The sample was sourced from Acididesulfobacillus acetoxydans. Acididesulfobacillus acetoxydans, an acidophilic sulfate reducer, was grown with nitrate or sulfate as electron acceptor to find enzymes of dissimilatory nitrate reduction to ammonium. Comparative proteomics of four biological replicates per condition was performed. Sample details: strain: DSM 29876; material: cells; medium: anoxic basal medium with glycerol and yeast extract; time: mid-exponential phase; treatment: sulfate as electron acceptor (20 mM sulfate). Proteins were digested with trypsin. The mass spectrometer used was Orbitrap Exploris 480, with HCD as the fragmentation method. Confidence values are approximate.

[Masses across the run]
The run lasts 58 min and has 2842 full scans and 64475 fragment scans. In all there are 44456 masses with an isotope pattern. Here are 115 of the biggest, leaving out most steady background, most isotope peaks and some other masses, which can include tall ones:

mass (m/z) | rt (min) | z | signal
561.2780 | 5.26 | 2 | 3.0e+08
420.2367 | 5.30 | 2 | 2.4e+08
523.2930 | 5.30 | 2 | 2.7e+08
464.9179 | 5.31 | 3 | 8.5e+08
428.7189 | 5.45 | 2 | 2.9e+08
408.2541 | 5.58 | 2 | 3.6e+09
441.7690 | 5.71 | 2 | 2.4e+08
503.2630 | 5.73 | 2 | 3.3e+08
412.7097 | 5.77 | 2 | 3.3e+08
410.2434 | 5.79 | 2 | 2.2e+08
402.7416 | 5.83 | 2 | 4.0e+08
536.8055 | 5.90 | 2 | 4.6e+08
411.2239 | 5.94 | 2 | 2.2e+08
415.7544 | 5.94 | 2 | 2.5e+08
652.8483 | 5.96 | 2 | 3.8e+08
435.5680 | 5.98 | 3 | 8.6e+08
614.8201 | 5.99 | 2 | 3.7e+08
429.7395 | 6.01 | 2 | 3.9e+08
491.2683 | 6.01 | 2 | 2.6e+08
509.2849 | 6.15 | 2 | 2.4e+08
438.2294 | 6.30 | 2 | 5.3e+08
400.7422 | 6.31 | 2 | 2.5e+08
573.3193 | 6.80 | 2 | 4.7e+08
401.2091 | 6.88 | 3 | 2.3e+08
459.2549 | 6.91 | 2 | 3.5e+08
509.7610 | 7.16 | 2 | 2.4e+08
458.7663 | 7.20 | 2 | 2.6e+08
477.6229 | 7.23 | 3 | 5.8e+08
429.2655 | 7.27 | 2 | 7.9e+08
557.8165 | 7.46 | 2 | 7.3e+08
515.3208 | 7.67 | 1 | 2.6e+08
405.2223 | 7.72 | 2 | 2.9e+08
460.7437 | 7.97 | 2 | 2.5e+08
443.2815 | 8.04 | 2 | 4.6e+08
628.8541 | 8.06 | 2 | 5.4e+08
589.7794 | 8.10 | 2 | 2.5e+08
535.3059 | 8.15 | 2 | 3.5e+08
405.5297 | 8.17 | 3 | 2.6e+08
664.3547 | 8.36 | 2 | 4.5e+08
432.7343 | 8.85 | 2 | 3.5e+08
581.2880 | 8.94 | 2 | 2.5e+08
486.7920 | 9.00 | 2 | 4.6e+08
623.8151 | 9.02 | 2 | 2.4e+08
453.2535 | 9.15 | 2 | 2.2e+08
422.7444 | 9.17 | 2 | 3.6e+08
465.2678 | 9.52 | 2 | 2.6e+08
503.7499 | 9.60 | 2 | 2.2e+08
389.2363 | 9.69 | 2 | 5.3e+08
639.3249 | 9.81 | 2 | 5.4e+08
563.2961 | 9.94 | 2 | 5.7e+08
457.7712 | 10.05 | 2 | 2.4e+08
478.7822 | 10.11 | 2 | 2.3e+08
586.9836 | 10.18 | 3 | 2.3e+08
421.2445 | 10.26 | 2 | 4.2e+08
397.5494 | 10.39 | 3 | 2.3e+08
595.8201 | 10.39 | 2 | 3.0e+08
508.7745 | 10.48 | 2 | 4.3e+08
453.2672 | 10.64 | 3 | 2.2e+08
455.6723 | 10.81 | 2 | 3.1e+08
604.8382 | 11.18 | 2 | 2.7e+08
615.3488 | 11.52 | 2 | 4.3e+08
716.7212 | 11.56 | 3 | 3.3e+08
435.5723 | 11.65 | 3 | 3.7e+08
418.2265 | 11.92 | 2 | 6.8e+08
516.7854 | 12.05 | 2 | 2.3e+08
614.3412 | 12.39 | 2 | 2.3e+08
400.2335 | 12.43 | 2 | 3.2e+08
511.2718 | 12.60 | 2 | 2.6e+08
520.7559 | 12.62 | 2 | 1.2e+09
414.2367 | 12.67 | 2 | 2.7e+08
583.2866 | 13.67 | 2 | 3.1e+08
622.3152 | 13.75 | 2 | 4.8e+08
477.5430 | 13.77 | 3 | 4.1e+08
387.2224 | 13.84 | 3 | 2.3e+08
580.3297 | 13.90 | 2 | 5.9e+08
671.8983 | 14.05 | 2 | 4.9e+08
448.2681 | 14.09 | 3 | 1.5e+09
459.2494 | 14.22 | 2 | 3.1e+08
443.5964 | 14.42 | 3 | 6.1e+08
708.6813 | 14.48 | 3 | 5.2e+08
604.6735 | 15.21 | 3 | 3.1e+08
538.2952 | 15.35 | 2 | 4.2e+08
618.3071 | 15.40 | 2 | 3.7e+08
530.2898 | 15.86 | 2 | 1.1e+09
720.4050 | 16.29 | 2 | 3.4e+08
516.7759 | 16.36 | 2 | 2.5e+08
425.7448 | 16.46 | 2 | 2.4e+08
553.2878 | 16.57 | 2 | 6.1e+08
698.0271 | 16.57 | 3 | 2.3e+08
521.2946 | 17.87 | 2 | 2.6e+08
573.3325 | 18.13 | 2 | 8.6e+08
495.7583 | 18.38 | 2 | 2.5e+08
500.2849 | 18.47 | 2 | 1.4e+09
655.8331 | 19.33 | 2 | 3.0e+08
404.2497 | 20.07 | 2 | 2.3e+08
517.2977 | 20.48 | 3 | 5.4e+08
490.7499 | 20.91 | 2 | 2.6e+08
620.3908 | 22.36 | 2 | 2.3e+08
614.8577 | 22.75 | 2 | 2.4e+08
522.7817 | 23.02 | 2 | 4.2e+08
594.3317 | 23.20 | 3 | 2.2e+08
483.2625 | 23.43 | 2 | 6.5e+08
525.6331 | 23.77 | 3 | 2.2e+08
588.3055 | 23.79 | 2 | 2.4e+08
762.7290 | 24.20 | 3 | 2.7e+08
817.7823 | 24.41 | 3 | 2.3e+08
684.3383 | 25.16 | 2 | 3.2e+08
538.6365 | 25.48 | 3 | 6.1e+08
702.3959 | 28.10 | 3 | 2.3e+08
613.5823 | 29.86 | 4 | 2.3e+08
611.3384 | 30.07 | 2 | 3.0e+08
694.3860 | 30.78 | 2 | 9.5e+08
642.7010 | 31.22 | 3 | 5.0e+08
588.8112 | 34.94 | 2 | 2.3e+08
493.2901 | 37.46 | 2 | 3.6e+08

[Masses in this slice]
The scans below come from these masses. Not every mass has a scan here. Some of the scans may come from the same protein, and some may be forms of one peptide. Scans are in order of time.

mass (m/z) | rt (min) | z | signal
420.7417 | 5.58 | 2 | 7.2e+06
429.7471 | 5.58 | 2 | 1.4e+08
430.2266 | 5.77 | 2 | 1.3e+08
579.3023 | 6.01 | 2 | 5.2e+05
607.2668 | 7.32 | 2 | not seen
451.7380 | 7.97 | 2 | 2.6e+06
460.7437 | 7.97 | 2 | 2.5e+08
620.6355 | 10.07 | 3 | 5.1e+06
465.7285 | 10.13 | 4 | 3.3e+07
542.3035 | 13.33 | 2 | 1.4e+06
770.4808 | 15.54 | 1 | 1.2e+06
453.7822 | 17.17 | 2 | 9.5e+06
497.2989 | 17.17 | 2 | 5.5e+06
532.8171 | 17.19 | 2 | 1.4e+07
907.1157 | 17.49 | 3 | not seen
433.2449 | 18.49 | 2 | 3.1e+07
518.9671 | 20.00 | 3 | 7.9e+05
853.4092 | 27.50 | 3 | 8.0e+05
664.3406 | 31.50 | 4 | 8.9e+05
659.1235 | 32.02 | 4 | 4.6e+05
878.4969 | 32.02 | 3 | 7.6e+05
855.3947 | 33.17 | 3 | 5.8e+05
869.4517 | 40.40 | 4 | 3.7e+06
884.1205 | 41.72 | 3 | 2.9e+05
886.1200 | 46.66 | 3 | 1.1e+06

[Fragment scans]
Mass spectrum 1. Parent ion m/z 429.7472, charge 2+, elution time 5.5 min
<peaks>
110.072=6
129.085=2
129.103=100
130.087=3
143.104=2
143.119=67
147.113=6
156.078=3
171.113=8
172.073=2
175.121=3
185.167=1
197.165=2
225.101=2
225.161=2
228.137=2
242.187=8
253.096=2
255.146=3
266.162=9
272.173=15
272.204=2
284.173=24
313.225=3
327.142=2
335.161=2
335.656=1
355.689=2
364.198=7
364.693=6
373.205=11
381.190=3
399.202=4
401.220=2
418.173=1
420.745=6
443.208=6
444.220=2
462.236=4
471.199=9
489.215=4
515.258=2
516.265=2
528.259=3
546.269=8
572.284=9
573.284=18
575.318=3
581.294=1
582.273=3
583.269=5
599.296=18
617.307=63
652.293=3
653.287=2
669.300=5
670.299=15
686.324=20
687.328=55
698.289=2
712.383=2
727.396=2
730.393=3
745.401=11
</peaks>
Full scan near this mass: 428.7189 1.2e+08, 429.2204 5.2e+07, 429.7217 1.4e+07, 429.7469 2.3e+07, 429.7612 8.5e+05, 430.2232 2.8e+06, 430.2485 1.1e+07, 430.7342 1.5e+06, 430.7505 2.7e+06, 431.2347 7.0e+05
Potential peptides:
1) LKAFDHK (confidence 99%)
Protein: Small ribosomal subunit protein uS10 (rpsJ, A0A8S0X3J1)
Assigned peaks: {"110.072": "imm(H)", "129.103": "y1-H2O", "130.087": "y1-NH3", "147.113": "y1", "225.161": "b2-NH3", "242.187": "b2", "266.162": "y2-H2O", "284.173": "y2", "313.225": "b3", "364.198": "y6-H2O^2+", "364.693": "y6-NH3^2+", "373.205": "y6^2+", "381.190": "y3-H2O", "399.202": "y3", "420.745": "precursor-H2O^2+", "462.236": "int KAFD", "471.199": "int AFDH", "528.259": "y4-H2O", "546.269": "y4", "575.318": "b5", "599.296": "y5-H2O", "617.307": "y5", "712.383": "b6", "727.396": "y6-H2O", "745.401": "y6"}

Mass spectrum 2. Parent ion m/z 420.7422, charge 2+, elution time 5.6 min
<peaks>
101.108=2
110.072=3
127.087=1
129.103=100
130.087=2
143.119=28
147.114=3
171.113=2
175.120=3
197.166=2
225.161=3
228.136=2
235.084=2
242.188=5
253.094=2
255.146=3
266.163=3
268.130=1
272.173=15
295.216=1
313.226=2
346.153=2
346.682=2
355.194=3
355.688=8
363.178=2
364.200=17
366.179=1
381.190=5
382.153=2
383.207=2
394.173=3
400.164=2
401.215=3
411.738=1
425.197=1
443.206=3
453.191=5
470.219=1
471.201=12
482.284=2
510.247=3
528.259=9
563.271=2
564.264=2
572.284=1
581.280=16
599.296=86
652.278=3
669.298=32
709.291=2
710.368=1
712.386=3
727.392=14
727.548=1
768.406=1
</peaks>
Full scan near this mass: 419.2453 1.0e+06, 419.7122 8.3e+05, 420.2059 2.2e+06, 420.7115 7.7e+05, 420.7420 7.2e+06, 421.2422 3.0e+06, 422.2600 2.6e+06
Potential peptides: no confident match

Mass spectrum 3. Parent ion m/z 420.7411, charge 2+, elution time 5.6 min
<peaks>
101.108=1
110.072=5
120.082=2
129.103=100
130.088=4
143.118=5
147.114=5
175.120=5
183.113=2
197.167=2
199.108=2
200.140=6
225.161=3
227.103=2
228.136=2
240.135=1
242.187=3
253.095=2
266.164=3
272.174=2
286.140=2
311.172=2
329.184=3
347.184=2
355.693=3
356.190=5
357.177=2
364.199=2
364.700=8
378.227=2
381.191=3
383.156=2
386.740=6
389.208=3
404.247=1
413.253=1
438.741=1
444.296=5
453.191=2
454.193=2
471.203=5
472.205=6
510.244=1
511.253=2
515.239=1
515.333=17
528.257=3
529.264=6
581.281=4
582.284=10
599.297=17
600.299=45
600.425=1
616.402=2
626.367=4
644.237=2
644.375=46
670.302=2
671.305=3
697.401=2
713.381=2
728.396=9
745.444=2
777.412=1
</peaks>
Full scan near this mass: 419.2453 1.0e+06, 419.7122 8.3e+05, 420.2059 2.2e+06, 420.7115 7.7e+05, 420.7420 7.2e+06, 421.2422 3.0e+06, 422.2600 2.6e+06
Potential peptides:
1) LKAFD(-18.01)HK (confidence 40%)
Protein: Small ribosomal subunit protein uS10 (rpsJ, A0A8S0X3J1), if the peptide is right
Assigned peaks: {"101.108": "imm(K)", "110.072": "imm(H)", "120.082": "imm(F)", "129.103": "y1-H2O", "130.088": "y1-NH3", "147.114": "y1", "225.161": "b2-NH3", "242.187": "b2", "266.164": "y2-H2O", "364.199": "y6^2+", "381.191": "y3", "510.244": "y4-H2O", "528.257": "y4", "581.281": "y5-H2O", "599.297": "y5"}

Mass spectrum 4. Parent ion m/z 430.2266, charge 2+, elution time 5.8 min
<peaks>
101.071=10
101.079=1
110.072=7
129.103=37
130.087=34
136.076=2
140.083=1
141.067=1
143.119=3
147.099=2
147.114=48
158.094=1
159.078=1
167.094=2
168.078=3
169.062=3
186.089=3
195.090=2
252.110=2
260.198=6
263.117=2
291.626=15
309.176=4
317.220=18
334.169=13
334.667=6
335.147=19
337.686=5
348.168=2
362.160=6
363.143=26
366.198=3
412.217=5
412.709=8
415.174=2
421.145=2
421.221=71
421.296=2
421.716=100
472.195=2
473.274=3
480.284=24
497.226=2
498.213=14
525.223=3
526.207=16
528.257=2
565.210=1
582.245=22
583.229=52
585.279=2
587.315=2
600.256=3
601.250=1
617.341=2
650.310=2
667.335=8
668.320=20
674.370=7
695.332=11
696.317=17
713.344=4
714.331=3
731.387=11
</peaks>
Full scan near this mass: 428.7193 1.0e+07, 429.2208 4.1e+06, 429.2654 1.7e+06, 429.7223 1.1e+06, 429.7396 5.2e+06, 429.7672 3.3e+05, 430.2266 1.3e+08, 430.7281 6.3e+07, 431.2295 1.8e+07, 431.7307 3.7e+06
Potential peptides:
1) QGGHYGIK (confidence 99%)
Protein: Stage IV sporulation protein A (DEACI_2607, A0A8S0Y3G1)
Assigned peaks: {"101.071": "a1", "110.072": "imm(H)", "129.103": "y1-H2O", "130.087": "y1-NH3", "136.076": "imm(Y)", "147.114": "y1", "158.094": "a2", "167.094": "int GH-CO", "168.078": "b2-H2O", "169.062": "b2-NH3", "186.089": "b2", "195.090": "int GH", "252.110": "int GGH", "260.198": "y2", "263.117": "b5-H2O^2+", "291.626": "b6-H2O^2+", "309.176": "y5^2+", "317.220": "y3", "337.686": "y6^2+", "348.168": "b7-H2O^2+", "362.160": "b4-H2O", "363.143": "b4-NH3", "366.198": "y7^2+", "415.174": "int GGHY", "421.221": "precursor-H2O^2+", "421.716": "precursor-NH3^2+", "480.284": "y4", "525.223": "b5-H2O", "526.207": "b5-NH3", "582.245": "b6-H2O", "583.229": "b6-NH3", "600.256": "b6", "617.341": "y5", "674.370": "y6", "695.332": "b7-H2O", "696.317": "b7-NH3", "713.344": "b7", "731.387": "y7"}

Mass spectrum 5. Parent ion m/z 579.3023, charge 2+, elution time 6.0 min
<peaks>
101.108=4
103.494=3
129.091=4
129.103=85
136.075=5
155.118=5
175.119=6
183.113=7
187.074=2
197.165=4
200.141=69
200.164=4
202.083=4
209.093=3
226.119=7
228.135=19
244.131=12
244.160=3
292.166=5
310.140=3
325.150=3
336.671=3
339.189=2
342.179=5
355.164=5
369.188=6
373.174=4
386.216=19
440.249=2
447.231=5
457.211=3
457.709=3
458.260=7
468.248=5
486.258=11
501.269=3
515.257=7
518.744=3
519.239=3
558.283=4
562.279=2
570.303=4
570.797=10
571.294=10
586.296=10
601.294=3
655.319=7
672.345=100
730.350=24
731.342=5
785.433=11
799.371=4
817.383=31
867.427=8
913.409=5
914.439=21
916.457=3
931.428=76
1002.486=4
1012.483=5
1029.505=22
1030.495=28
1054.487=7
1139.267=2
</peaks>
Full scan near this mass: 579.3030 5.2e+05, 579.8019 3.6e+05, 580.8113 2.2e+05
Potential peptides:
1) KDELPQSGAGR (confidence 99%)
Protein: Stage IV sporulation protein A (DEACI_2607, A0A8S0Y3G1)
Assigned peaks: {"101.108": "a1", "175.119": "y1", "226.119": "b2-H2O", "244.131": "b2", "336.671": "y7^2+", "355.164": "b3-H2O", "373.174": "b3", "447.231": "y5", "458.260": "a4", "468.248": "b4-H2O", "486.258": "b4", "515.257": "y10^2+", "570.303": "precursor-H2O^2+", "570.797": "precursor-NH3^2+", "571.294": "precursor-NH3^2+ isotope", "655.319": "y7-NH3", "672.345": "y7", "785.433": "y8", "1012.483": "y10-NH3", "1029.505": "y10"}

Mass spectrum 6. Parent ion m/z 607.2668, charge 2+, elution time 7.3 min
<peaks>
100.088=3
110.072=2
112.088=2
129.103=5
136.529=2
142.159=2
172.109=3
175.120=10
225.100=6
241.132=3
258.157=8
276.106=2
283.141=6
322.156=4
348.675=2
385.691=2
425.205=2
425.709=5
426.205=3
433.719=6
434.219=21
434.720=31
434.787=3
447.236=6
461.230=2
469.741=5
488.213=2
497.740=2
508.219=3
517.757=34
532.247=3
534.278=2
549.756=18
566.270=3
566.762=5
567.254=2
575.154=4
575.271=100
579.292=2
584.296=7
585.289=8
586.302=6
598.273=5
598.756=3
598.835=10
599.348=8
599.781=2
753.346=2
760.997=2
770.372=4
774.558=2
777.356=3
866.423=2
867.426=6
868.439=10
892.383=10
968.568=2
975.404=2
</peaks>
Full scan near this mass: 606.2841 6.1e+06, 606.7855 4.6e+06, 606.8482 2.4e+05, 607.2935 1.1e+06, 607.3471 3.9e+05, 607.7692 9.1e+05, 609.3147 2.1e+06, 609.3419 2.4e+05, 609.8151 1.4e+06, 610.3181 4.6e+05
Potential peptides:
1) DSREQFEM(+15.99)R (confidence 90%)
Protein: Small ribosomal subunit protein uS10 (rpsJ, A0A8S0X3J1)
Assigned peaks: {"112.088": "imm(R-NH3)", "175.120": "y1", "258.157": "y2-CH4SO", "322.156": "y2", "488.213": "b4", "517.757": "y8-CH4SO^2+", "549.756": "y8^2+", "575.271": "precursor-CH4SO^2+", "598.273": "y4", "598.756": "precursor-NH3^2+", "892.383": "b7"}

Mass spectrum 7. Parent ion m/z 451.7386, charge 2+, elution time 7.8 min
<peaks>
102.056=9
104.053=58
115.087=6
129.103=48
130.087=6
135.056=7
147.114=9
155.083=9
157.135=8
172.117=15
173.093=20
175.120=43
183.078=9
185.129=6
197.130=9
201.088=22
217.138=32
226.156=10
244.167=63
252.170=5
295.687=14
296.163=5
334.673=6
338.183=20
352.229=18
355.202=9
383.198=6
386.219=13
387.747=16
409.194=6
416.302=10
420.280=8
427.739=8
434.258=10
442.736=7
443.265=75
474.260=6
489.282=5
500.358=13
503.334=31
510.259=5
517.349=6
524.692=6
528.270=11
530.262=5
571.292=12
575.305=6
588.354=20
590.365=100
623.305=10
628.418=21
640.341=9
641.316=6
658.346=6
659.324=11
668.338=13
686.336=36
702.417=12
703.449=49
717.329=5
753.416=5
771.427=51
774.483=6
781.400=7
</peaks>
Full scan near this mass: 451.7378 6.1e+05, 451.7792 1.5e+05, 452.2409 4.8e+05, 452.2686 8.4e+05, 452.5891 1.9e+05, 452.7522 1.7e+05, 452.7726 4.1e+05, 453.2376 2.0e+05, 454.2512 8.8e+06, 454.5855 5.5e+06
Potential peptides:
1) MIT(-18.01)TTEPK (confidence 85%)
2) MITT(-18.01)TEPK (confidence 5%)
Too few site-determining ions to place the modification firmly.
Protein: Stage IV sporulation protein A (DEACI_2607, A0A8S0Y3G1)
Assigned peaks (best match): {"102.056": "imm(E)", "104.053": "imm(M)", "129.103": "y1-H2O", "130.087": "y1-NH3", "147.114": "y1", "217.138": "a2", "226.156": "y2-H2O", "244.167": "y2", "355.202": "y3-H2O", "386.219": "y7^2+", "442.736": "precursor-H2O^2+", "474.260": "y4", "530.262": "b5", "575.305": "y5", "640.341": "y6-H2O", "641.316": "y6-NH3", "658.346": "y6", "753.416": "y7-H2O", "771.427": "y7"}

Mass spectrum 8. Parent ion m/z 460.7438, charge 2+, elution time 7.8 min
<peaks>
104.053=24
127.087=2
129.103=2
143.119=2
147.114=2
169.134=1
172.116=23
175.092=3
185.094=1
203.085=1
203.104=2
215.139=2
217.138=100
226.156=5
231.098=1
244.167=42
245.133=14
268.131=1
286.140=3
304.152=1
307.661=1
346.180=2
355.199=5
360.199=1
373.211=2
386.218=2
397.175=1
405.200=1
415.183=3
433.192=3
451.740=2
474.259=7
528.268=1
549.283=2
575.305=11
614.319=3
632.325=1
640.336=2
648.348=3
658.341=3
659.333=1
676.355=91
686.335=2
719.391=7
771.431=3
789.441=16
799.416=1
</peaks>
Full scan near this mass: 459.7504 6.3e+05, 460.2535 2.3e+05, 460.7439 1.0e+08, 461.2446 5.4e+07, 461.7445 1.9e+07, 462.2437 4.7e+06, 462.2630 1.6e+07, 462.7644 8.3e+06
Compared with scan 7, the neutral mass is about 18.01 Da heavier. Shared peaks include scan 7's y1, y2, y4 and y5. Moved by the same mass: that scan's y6 to 676.355, y7 to 789.441.
Potential peptides:
1) MITTTEPK (confidence 99%)
Protein: Stage IV sporulation protein A (DEACI_2607, A0A8S0Y3G1)
Assigned peaks: {"104.053": "imm(M)", "129.103": "y1-H2O", "147.114": "y1", "185.094": "int TT-H2O", "203.104": "int TT", "215.139": "int IT", "217.138": "a2", "226.156": "y2-H2O", "231.098": "int TE", "244.167": "y2", "245.133": "b2", "286.140": "int TTT-H2O", "304.152": "int TTT", "346.180": "b3", "355.199": "y3-H2O", "373.211": "y3", "386.218": "y7-H2O^2+", "433.192": "int TTTE", "451.740": "precursor-H2O^2+", "474.259": "y4", "575.305": "y5", "658.341": "y6-H2O", "659.333": "y6-NH3", "676.355": "y6", "771.431": "y7-H2O", "789.441": "y7"}

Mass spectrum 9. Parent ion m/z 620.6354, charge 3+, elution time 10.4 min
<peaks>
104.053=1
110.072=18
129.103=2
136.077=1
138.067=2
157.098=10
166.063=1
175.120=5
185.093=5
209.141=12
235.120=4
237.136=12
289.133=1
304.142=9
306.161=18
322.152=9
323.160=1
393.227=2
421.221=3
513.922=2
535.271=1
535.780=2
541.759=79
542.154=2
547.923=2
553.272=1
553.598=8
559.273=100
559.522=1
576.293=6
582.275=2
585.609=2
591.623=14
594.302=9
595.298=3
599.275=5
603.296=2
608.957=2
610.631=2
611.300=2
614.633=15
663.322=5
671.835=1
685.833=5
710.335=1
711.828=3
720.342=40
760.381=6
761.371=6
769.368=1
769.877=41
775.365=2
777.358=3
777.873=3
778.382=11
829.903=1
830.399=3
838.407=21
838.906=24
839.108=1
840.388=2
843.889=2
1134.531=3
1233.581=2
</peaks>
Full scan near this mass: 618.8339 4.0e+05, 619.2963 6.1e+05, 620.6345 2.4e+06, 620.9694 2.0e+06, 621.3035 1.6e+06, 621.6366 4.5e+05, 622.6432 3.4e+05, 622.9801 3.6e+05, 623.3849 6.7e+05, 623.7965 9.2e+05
Potential peptides:
1) SPHVNKDSREQFEMR (confidence 99%)
Protein: Small ribosomal subunit protein uS10 (rpsJ, A0A8S0X3J1)
Assigned peaks: {"104.053": "imm(M)", "110.072": "imm(H)", "157.098": "a2", "175.120": "y1", "185.093": "b2", "209.141": "int HV-CO", "235.120": "int PH", "237.136": "int HV", "289.133": "y2-NH3", "304.142": "b3-H2O", "306.161": "y2", "322.152": "b3", "393.227": "a4", "421.221": "b4", "535.271": "b5", "541.759": "y8^2+", "559.273": "y13^3+", "582.275": "y4", "591.623": "y14^3+", "599.275": "y9^2+", "614.633": "precursor-H2O^3+", "663.322": "y10^2+", "710.335": "y5", "711.828": "y11-NH3^2+", "720.342": "y11^2+", "760.381": "b7-H2O", "769.877": "y12^2+", "777.873": "b13^2+", "778.382": "b7", "838.407": "y13^2+", "838.906": "y13^2+ isotope"}

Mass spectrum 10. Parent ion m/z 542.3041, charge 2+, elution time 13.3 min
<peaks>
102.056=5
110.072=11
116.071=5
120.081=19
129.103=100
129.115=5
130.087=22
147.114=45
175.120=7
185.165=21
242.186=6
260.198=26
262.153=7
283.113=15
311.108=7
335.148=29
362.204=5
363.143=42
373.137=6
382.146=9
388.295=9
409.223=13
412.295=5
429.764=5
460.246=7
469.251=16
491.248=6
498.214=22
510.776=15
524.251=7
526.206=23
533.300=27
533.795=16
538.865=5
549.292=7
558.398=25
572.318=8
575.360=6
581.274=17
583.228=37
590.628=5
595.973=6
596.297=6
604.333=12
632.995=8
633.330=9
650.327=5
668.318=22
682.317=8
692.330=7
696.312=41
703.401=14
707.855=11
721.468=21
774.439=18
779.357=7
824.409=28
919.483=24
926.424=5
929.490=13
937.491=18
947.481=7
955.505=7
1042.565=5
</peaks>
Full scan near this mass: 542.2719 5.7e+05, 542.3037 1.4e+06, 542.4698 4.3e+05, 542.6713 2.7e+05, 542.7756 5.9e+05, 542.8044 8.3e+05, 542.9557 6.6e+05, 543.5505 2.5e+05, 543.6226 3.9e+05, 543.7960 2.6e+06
Against scan 4, this peptide measures about 224.15 Da heavier. The peaks in common include that scan's y1 and y2. Shifted by that mass: that scan's b6 to 824.409 (b8 here), b7 to 937.491 (b9 here).
Potential peptides:
1) (-17.03)-QGGHYGIKLK (confidence 99%)
Protein: Stage IV sporulation protein A (DEACI_2607, A0A8S0Y3G1)
Assigned peaks: {"110.072": "imm(H)", "129.103": "y1-H2O", "130.087": "y1-NH3", "147.114": "y1", "242.186": "y2-H2O", "260.198": "y2", "283.113": "b6-H2O^2+", "335.148": "a4", "363.143": "b4", "388.295": "y3", "412.295": "int GIKL", "429.764": "y7^2+", "460.246": "b9-H2O^2+", "469.251": "b9^2+", "498.214": "a5", "526.206": "b5", "533.300": "precursor-H2O^2+", "533.795": "precursor-NH3^2+", "558.398": "y5", "583.228": "b6", "668.318": "a7", "696.312": "b7", "721.468": "y6", "824.409": "b8", "919.483": "b9-H2O", "937.491": "b9"}
Probable co-eluting peptide: M(+15.99)YAVIETGGK (2+, m/z 542.77): b2 311.108, y4 362.204, b3 382.146, y5 491.248, y6 604.333, y7 703.401, y8 774.439

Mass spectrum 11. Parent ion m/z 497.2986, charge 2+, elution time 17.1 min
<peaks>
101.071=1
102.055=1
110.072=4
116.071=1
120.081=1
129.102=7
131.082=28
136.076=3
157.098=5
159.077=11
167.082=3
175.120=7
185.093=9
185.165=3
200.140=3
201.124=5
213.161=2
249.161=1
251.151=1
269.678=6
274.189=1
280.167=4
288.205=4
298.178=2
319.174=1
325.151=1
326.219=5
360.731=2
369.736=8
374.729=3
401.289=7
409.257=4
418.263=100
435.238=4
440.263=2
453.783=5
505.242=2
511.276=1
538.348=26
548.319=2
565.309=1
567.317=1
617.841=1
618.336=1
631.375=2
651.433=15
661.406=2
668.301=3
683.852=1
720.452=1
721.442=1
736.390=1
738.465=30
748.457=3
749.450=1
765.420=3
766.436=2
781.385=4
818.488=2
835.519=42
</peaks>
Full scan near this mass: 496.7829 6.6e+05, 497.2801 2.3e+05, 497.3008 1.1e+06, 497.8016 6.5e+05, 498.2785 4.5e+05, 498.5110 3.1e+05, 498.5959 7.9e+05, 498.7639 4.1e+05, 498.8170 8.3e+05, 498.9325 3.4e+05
Potential peptides:
1) SAPSLHILR (confidence 99%)
Protein: Stage IV sporulation protein A (DEACI_2607, A0A8S0Y3G1)
Assigned peaks: {"110.072": "imm(H)", "131.082": "a2", "157.098": "int PS-CO", "159.077": "b2", "167.082": "int PS-H2O", "175.120": "y1", "185.093": "int PS", "201.124": "int SL", "251.151": "int LH", "269.678": "y4^2+", "280.167": "int PSL-H2O", "288.205": "y2", "298.178": "int PSL", "325.151": "b4-H2O", "326.219": "y5^2+", "360.731": "y6-H2O^2+", "369.736": "y6^2+", "401.289": "y3", "409.257": "y7-H2O^2+", "418.263": "y7^2+", "435.238": "int PSLH", "453.783": "y8^2+", "538.348": "y4", "548.319": "int PSLHI", "651.433": "y5", "661.406": "int PSLHIL", "720.452": "y6-H2O", "721.442": "y6-NH3", "738.465": "y6", "818.488": "y7-NH3", "835.519": "y7"}

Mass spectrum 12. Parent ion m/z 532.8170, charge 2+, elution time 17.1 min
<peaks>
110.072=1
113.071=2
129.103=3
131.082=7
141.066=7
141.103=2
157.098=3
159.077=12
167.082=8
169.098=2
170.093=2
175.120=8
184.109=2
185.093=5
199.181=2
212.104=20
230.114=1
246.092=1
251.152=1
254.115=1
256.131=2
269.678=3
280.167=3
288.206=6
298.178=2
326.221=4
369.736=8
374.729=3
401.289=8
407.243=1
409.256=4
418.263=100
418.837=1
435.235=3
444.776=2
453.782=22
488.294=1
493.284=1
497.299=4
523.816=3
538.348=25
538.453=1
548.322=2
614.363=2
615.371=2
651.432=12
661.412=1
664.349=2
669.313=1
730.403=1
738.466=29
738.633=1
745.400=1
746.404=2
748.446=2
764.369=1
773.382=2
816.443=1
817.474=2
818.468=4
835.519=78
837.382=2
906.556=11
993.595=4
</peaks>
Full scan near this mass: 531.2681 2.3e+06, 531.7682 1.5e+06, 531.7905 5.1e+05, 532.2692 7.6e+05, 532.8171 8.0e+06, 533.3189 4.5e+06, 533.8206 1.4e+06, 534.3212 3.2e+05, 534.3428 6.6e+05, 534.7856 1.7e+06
Compared with scan 11, this peptide measures about 71.04 Da heavier. The two peak together, so the shorter may have broken off the longer in the ion source. Shared peaks include scan 11's y4, y5, y5^2+, y6, y6^2+, y7, y7^2+ and y8^2+. Shifted by that mass: scan 11's b2 to 230.114 (b3 here).
Potential peptides:
1) ASAPSLHILR (confidence 99%)
Protein: Stage IV sporulation protein A (DEACI_2607, A0A8S0Y3G1)
Assigned peaks: {"110.072": "imm(H)", "131.082": "a2", "141.066": "b2-H2O", "141.103": "int AP-CO", "157.098": "int PS-CO", "159.077": "b2", "167.082": "int PS-H2O", "169.098": "int AP", "175.120": "y1", "185.093": "int PS", "212.104": "b3-H2O", "230.114": "b3", "251.152": "int LH", "256.131": "int SAP", "280.167": "int PSL-H2O", "288.206": "y2", "298.178": "int PSL", "326.221": "y5^2+", "369.736": "y6^2+", "401.289": "y3", "409.256": "y7-H2O^2+", "418.263": "y7^2+", "435.235": "int PSLH", "444.776": "y8-H2O^2+", "453.782": "y8^2+", "488.294": "y9-H2O^2+", "497.299": "y9^2+", "523.816": "precursor-H2O^2+", "538.348": "y4", "548.322": "int PSLHI", "651.432": "y5", "664.349": "b7", "738.466": "y6", "835.519": "y7", "906.556": "y8", "993.595": "y9"}

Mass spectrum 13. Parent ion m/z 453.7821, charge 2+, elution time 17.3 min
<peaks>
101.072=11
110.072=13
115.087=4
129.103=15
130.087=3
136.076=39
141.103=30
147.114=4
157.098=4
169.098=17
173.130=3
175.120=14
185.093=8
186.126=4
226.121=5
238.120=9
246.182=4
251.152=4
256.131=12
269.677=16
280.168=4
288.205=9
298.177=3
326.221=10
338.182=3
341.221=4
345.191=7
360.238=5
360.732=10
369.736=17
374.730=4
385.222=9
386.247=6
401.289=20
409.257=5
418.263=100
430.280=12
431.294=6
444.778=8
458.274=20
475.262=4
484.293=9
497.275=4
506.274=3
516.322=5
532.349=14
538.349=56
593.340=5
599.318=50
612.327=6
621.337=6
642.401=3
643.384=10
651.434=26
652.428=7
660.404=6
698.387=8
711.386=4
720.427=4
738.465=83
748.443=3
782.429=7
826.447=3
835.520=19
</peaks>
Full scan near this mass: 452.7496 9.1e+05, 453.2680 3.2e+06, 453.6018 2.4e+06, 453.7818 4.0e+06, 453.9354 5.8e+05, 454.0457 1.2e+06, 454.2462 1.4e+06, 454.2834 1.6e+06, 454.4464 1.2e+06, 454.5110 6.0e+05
Relative to scan 11, this peptide measures about 87.03 Da lighter. The two peak together, so the shorter may have broken off the longer in the ion source. The peaks in common include scan 11's y4, y4^2+, y5, y5^2+, y6, y6^2+, y7 and y7^2+.
Potential peptides:
1) APSLHILR (confidence 99%)
Protein: Stage IV sporulation protein A (DEACI_2607, A0A8S0Y3G1)
Assigned peaks: {"110.072": "imm(H)", "141.103": "a2", "157.098": "int PS-CO", "169.098": "b2", "175.120": "y1", "185.093": "int PS", "238.120": "b3-H2O", "251.152": "int LH", "256.131": "b3", "269.677": "y4^2+", "280.168": "int PSL-H2O", "288.205": "y2", "298.177": "int PSL", "326.221": "y5^2+", "338.182": "int SLH", "360.732": "y6-H2O^2+", "369.736": "y6^2+", "401.289": "y3", "409.257": "y7-H2O^2+", "418.263": "y7^2+", "444.778": "precursor-H2O^2+", "506.274": "b5", "538.349": "y4", "651.434": "y5", "738.465": "y6", "835.520": "y7"}

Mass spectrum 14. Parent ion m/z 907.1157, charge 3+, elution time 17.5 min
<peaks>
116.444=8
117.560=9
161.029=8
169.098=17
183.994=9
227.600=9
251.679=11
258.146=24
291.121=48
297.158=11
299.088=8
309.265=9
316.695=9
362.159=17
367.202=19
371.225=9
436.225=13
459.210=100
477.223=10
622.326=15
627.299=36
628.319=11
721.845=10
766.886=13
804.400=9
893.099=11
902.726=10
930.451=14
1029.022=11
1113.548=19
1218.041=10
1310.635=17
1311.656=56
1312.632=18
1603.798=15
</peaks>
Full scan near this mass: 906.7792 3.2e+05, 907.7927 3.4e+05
Potential peptides: no confident match

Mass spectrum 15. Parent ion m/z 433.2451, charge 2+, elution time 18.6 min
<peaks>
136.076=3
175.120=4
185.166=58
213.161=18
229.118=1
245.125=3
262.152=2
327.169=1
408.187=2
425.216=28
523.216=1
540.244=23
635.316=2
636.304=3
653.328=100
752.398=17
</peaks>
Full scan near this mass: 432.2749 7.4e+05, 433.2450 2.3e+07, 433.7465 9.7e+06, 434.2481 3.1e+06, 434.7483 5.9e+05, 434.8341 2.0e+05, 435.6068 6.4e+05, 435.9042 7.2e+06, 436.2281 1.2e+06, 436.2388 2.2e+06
Potential peptides:
1) LVLDYSR (confidence 99%)
Protein: Stage IV sporulation protein A (DEACI_2607, A0A8S0Y3G1)
Assigned peaks: {"136.076": "imm(Y)", "175.120": "y1", "185.166": "a2", "213.161": "b2", "229.118": "int LD", "245.125": "y2-NH3", "262.152": "y2", "327.169": "y5^2+", "408.187": "y3-NH3", "425.216": "y3", "523.216": "y4-NH3", "540.244": "y4", "635.316": "y5-H2O", "636.304": "y5-NH3", "653.328": "y5", "752.398": "y6"}

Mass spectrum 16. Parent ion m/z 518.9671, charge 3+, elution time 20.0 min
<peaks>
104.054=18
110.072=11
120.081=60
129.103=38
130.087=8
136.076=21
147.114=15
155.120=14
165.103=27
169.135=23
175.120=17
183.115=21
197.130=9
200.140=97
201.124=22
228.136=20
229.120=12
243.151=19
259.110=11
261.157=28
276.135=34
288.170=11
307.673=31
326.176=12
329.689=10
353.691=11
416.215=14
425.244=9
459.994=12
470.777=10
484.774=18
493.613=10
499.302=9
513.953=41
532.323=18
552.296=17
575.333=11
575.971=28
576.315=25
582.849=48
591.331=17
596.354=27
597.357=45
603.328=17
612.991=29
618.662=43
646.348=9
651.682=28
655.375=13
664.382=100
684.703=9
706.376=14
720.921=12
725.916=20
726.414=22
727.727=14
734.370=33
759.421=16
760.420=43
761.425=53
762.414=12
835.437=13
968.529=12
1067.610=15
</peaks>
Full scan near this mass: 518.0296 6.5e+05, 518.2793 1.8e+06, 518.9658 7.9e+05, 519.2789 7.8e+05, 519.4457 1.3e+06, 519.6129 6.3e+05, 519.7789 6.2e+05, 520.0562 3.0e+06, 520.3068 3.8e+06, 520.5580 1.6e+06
Potential peptides:
1) NIYTILRSPHVNK (confidence 99%)
Protein: Small ribosomal subunit protein uS10 (rpsJ, A0A8S0X3J1)
Assigned peaks: {"110.072": "imm(H)", "129.103": "y1-H2O", "130.087": "y1-NH3", "136.076": "imm(Y)", "147.114": "y1", "200.140": "a2", "228.136": "b2", "261.157": "y2", "532.323": "y9^2+", "582.849": "y10^2+", "655.375": "y11-H2O^2+", "664.382": "y11^2+", "720.921": "y12^2+"}

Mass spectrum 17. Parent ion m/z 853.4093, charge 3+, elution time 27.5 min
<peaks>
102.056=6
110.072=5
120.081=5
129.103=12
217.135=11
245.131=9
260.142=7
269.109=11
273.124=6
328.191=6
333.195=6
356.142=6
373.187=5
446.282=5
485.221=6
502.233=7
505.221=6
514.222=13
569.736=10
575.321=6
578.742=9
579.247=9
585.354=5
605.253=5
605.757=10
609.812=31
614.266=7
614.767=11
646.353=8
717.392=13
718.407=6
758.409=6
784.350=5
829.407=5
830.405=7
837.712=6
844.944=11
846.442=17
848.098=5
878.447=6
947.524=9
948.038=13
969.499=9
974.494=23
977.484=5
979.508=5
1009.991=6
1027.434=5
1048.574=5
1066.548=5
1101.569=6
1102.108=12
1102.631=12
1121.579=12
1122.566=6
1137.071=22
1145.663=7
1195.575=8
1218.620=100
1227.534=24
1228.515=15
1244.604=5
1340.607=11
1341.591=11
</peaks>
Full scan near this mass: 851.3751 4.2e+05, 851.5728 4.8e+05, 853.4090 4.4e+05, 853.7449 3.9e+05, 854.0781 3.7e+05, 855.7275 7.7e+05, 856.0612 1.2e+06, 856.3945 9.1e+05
Potential peptides:
1) M(+15.99)VHTPW(+15.99)NEEAIPFQEAAEIGTR (confidence 60%)
2) MVH(+15.99)TPW(+15.99)NEEAIPFQEAAEIGTR (confidence 10%)
Too few site-determining ions to place the modification firmly.
Protein: Stage IV sporulation protein A (DEACI_2607, A0A8S0Y3G1), if the peptide is right
Assigned peaks (best match): {"102.056": "imm(E)", "110.072": "imm(H)", "120.081": "imm(F)", "217.135": "int PF-CO", "245.131": "int PF", "333.195": "y3", "373.187": "int PFQ", "446.282": "y4", "485.221": "b4", "502.233": "int PFQE", "505.221": "b8-H2O^2+", "514.222": "b8^2+", "569.736": "b9-H2O^2+", "575.321": "y5", "578.742": "b9^2+", "579.247": "b9^2+ isotope", "605.253": "b10-H2O^2+", "605.757": "b10-NH3^2+", "609.812": "y11^2+", "614.266": "b10^2+", "614.767": "b10^2+ isotope", "646.353": "y6", "717.392": "y7", "784.350": "b6", "829.407": "y8-NH3", "846.442": "y8", "974.494": "y9", "1027.434": "b8", "1121.579": "y10", "1218.620": "y11", "1227.534": "b10", "1340.607": "b11"}

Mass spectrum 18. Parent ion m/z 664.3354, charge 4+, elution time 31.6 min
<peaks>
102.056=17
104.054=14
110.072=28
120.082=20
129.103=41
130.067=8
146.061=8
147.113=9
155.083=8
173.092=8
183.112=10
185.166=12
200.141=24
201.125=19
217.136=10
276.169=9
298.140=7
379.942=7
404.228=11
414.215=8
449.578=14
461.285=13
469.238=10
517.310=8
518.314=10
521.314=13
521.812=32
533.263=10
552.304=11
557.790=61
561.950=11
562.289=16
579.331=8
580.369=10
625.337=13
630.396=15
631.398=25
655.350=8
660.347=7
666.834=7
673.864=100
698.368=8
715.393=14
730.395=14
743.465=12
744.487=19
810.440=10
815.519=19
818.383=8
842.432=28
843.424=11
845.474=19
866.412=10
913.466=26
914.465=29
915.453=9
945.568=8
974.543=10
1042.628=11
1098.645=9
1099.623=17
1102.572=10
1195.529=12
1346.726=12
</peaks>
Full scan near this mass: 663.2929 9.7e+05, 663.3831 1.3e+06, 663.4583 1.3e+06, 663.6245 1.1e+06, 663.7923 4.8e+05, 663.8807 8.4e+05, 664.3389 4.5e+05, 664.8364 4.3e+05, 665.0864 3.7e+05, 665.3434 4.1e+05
Potential peptides:
1) MVHTPWNEEAIPFQEAAEIGTRK (confidence 90%)
Protein: Stage IV sporulation protein A (DEACI_2607, A0A8S0Y3G1)
Assigned peaks: {"102.056": "imm(E)", "104.054": "imm(M)", "110.072": "imm(H)", "120.082": "imm(F)", "129.103": "y1-H2O", "147.113": "y1", "449.578": "y12^3+", "461.285": "y4", "625.337": "y11^2+", "673.864": "y12^2+", "730.395": "y13^2+", "845.474": "y8", "866.412": "b7", "974.543": "y9", "1102.572": "y10", "1195.529": "b10", "1346.726": "y12"}

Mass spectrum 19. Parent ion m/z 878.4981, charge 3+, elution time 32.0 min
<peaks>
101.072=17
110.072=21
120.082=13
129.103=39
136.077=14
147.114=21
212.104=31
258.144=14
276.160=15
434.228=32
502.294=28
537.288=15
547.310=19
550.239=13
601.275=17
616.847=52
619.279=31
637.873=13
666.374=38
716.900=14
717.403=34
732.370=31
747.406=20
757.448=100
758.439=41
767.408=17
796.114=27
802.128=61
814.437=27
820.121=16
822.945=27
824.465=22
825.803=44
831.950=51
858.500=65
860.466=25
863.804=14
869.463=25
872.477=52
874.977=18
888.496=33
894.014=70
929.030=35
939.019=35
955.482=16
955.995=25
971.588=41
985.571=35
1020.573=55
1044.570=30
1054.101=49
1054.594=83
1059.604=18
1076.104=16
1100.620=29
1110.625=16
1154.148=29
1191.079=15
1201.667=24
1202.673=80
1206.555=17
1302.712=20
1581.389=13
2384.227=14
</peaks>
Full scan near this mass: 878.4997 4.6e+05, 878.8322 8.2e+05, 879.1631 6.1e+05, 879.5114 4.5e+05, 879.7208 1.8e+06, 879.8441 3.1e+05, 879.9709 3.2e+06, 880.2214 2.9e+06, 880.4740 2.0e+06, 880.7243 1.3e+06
Relative to scan 12, this peptide measures about 1568.85 Da heavier. Moved by the same mass, divided by the ion's charge: scan 12's y5^2+ to 1110.625 (y20^2+ here), y6^2+ to 1154.148 (y21^2+ here), y7^2+ to 1202.673 (y22^2+ here).
Potential peptides:
1) ASAPSLHILRADVTTEITPLIGTEK (confidence 99%)
Protein: Stage IV sporulation protein A (DEACI_2607, A0A8S0Y3G1)
Assigned peaks: {"110.072": "imm(H)", "129.103": "y1-H2O", "147.114": "y1", "212.104": "b3-H2O", "258.144": "y2-H2O", "276.160": "y2", "434.228": "y4", "547.310": "y5", "616.847": "b12^2+", "666.374": "b13^2+", "716.900": "b14^2+", "757.448": "y7", "767.408": "b15^2+", "802.128": "y22^3+", "822.945": "b16-H2O^2+", "825.803": "y23^3+", "831.950": "b16^2+", "858.500": "y8", "872.477": "y16^2+", "888.496": "b17^2+", "929.030": "y17^2+", "939.019": "b18^2+", "971.588": "y9", "985.571": "y18^2+", "1054.101": "y19^2+", "1054.594": "y19^2+ isotope", "1100.620": "y10", "1110.625": "y20^2+", "1154.148": "y21^2+", "1201.667": "y11", "1202.673": "y22^2+", "1302.712": "y12"}

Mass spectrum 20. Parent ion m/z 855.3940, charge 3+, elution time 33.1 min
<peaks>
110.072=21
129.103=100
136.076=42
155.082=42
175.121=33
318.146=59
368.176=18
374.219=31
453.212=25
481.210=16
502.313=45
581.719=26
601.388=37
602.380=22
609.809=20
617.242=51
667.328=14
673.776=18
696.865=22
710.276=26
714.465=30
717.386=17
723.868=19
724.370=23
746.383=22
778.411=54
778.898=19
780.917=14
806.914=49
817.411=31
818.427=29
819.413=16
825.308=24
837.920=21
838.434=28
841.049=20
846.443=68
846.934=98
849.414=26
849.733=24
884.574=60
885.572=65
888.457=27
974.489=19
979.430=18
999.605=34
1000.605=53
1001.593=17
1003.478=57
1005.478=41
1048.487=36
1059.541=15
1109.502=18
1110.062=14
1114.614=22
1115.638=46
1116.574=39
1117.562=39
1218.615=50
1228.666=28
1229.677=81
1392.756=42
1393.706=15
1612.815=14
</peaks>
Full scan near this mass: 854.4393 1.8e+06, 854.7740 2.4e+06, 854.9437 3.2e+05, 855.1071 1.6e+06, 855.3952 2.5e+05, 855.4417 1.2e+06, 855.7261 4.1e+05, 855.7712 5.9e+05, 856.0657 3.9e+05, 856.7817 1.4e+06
Potential peptides:
1) MVHTPWNEEAIPFQEAAEIGTR + a calcium ion in place of two protons (+37.947 Da) (site open) (confidence 40%)
Protein: Stage IV sporulation protein A (DEACI_2607, A0A8S0Y3G1), if the peptide is right
Assigned peaks: {"110.072": "imm(H)", "175.121": "y1", "368.176": "b3", "581.719": "b9^2+", "609.809": "y11^2+", "617.242": "b10^2+", "673.776": "b11^2+", "717.386": "y7", "846.443": "y8", "974.489": "y9", "1048.487": "y18^2+", "1218.615": "y11"}

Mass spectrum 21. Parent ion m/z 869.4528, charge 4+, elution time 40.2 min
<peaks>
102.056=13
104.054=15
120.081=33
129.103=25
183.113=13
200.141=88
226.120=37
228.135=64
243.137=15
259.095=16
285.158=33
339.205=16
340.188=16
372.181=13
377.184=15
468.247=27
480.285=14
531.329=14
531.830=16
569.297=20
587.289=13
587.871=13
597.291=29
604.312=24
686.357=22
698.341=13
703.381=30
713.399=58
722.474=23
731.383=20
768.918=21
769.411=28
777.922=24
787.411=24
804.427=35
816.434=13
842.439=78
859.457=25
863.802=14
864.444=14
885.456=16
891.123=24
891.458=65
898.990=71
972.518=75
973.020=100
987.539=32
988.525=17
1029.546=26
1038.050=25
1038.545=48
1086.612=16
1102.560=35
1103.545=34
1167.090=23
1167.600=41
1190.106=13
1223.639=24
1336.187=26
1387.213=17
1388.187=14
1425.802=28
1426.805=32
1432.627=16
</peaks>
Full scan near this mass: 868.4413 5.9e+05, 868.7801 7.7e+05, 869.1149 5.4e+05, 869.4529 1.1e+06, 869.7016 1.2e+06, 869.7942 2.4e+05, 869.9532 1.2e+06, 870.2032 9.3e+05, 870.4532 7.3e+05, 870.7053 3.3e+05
Potential peptides:
1) NIGYGVVTPQLEEMFLEEPELVKQGGHYGIK (confidence 99%)
Protein: Stage IV sporulation protein A (DEACI_2607, A0A8S0Y3G1)
Assigned peaks: {"102.056": "imm(E)", "104.054": "imm(M)", "120.081": "imm(F)", "129.103": "y1-H2O", "200.141": "a2", "226.120": "int PQ", "228.135": "b2", "243.137": "int LE", "259.095": "int EE", "285.158": "b3", "339.205": "int PQL", "340.188": "int PEL", "372.181": "int LEE", "377.184": "int GYGV", "480.285": "y4", "587.289": "b6-NH3", "604.312": "b6", "686.357": "b7-NH3", "703.381": "b7", "713.399": "y13^2+", "731.383": "y7", "768.918": "y14-H2O^2+", "769.411": "y14-NH3^2+", "777.922": "y14^2+", "787.411": "b8-NH3", "804.427": "b8", "842.439": "y15^2+", "859.457": "y8", "891.123": "y23^3+", "891.458": "y23^3+ isotope", "898.990": "y16^2+", "972.518": "y17^2+", "973.020": "y17^2+ isotope", "987.539": "y9", "1029.546": "b10", "1038.050": "y18^2+", "1038.545": "y18^2+ isotope", "1086.612": "y10", "1102.560": "y19^2+", "1167.090": "y20^2+", "1167.600": "y20^2+ isotope", "1223.639": "y21^2+", "1336.187": "y23^2+", "1425.802": "y13", "1426.805": "y13 isotope"}
Probable co-eluting peptide: KRGPIGIPELIDFEDESLETYGK (3+, m/z 869.46): y4 468.247, y5 597.291, b7 722.474, y12 1432.627

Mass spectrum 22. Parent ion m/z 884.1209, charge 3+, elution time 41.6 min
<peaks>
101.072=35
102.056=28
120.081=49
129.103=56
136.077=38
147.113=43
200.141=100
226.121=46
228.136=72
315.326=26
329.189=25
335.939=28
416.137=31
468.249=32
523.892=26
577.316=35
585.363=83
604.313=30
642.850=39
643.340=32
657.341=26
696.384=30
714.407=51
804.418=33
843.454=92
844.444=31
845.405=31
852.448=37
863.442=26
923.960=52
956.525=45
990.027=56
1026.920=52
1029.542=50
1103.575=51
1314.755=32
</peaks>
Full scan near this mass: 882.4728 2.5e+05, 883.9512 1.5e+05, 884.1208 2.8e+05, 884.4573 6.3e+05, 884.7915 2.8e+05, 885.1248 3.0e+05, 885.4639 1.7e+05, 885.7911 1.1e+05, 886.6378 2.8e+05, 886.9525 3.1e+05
Relative to scan 21, the neutral mass is about 824.44 Da lighter. Shared peaks include that scan's b2, b6, b8 and b10. Moved by the same mass, divided by the ion's charge: scan 21's y23^2+ to 923.960 (y15^2+ here).
Potential peptides:
1) NIGYGVVTPQLEEM(+15.99)FLEEPELVK (confidence 90%)
Protein: Stage IV sporulation protein A (DEACI_2607, A0A8S0Y3G1)
Assigned peaks: {"101.072": "imm(Q)", "102.056": "imm(E)", "120.081": "imm(F)", "129.103": "y1-H2O", "136.077": "imm(Y)", "147.113": "y1", "200.141": "a2", "226.121": "int PQ", "228.136": "b2", "468.249": "int PQLE", "585.363": "y5", "604.313": "b6", "696.384": "y6-H2O", "714.407": "y6", "804.418": "b8", "843.454": "y7", "923.960": "y15^2+", "956.525": "y8", "1029.542": "b10"}

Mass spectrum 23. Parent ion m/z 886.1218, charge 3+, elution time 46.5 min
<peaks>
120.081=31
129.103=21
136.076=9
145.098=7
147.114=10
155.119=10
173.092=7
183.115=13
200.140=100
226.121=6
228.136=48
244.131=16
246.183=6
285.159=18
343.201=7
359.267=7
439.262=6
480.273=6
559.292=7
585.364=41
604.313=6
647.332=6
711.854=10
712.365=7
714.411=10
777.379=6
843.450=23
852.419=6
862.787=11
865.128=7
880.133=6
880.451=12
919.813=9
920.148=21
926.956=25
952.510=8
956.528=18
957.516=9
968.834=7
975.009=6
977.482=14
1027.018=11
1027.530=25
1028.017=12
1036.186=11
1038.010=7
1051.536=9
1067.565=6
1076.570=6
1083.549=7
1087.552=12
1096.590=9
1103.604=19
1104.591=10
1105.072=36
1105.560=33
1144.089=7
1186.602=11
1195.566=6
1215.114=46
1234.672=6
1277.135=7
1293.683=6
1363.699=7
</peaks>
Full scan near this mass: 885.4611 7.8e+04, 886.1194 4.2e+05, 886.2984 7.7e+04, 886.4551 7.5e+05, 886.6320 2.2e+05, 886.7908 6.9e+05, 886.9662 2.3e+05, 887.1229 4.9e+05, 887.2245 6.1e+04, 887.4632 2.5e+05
Relative to scan 22, this peptide measures about 6.00 Da heavier. Shared peaks include scan 22's b2, b6, y1, y5, y6, y7 and y8. Shifted by that mass, divided by the ion's charge: that scan's y15^2+ to 926.956.
Potential peptides:
1) NIGYGVVTPQLEEMFLEEPELVK, carrying a sodium ion in place of a proton (+21.982 Da) at an undetermined site (confidence 90%)
Protein: Stage IV sporulation protein A (DEACI_2607, A0A8S0Y3G1)
Assigned peaks: {"120.081": "imm(F)", "129.103": "y1-H2O", "136.076": "imm(Y)", "147.114": "y1", "200.140": "a2", "226.121": "int PQ", "228.136": "b2", "246.183": "y2", "285.159": "b3", "359.267": "y3", "585.364": "y5", "604.313": "b6", "714.411": "y6", "843.450": "y7", "880.451": "precursor-NH3^3+", "926.956": "y15^2+", "956.528": "y8", "977.482": "y16^2+", "1027.018": "y17^2+", "1076.570": "y18^2+", "1103.604": "y9", "1105.072": "y19^2+", "1186.602": "y20^2+", "1215.114": "y21^2+", "1363.699": "y11"}

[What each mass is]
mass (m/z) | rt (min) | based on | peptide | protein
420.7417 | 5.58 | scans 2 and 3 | LKAFD(-18.01)HK (only a guess) | rpsJ, if the peptide is right
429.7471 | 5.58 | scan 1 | LKAFDHK | rpsJ
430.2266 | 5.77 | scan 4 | QGGHYGIK | Stage IV sporulation protein A (A0A8S0Y3G1)
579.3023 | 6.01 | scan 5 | KDELPQSGAGR | Stage IV sporulation protein A (A0A8S0Y3G1)
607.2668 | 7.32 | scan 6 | DSREQFEM(+15.99)R | rpsJ
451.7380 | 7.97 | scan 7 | MIT(-18.01)TTEPK (site uncertain) | Stage IV sporulation protein A (A0A8S0Y3G1)
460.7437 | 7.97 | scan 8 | MITTTEPK | Stage IV sporulation protein A (A0A8S0Y3G1)
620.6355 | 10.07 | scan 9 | SPHVNKDSREQFEMR | rpsJ
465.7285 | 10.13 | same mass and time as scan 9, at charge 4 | SPHVNKDSREQFEMR | rpsJ
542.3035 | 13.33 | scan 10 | (-17.03)-QGGHYGIKLK | Stage IV sporulation protein A (A0A8S0Y3G1)
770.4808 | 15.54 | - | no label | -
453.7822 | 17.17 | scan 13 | APSLHILR | Stage IV sporulation protein A (A0A8S0Y3G1)
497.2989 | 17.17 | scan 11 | SAPSLHILR | Stage IV sporulation protein A (A0A8S0Y3G1)
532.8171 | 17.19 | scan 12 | ASAPSLHILR | Stage IV sporulation protein A (A0A8S0Y3G1)
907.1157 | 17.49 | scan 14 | no label | -
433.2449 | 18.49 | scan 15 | LVLDYSR | Stage IV sporulation protein A (A0A8S0Y3G1)
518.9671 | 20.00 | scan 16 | NIYTILRSPHVNK | rpsJ
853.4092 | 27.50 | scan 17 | M(+15.99)VHTPW(+15.99)NEEAIPFQEAAEIGTR (uncertain) | Stage IV sporulation protein A (A0A8S0Y3G1), if the peptide is right
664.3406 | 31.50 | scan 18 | MVHTPWNEEAIPFQEAAEIGTRK | Stage IV sporulation protein A (A0A8S0Y3G1)
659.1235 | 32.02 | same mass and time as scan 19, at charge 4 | ASAPSLHILRADVTTEITPLIGTEK | Stage IV sporulation protein A (A0A8S0Y3G1)
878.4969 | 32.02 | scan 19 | ASAPSLHILRADVTTEITPLIGTEK | Stage IV sporulation protein A (A0A8S0Y3G1)
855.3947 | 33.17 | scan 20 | MVHTPWNEEAIPFQEAAEIGTR + a calcium ion in place of two protons (+37.947 Da) (site open) (only a guess) | Stage IV sporulation protein A (A0A8S0Y3G1), if the peptide is right
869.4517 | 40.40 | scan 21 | NIGYGVVTPQLEEMFLEEPELVKQGGHYGIK | Stage IV sporulation protein A (A0A8S0Y3G1)
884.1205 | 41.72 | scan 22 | NIGYGVVTPQLEEM(+15.99)FLEEPELVK | Stage IV sporulation protein A (A0A8S0Y3G1)
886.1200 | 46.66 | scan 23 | NIGYGVVTPQLEEMFLEEPELVK and a sodium ion in place of a proton (+21.982 Da), position not fixed by the fragments | Stage IV sporulation protein A (A0A8S0Y3G1)

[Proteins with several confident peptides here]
- Scans 1, 6, 9 and 16: 4 peptides of Small ribosomal subunit protein uS10 (rpsJ, A0A8S0X3J1). These scans cover residues 9-15 and 46-67 of its 101 residues. Scan 3 may belong here too.
- Scans 4, 5, 7, 8, 10, 11, 12, 13, 15, 18, 19, 21, 22 and 23: 12 peptides of Stage IV sporulation protein A (DEACI_2607, A0A8S0Y3G1). These scans cover residues 56-74, 119-141, 341-347 and 364-421 of its 494 residues. Scans 17 and 20 may belong here too.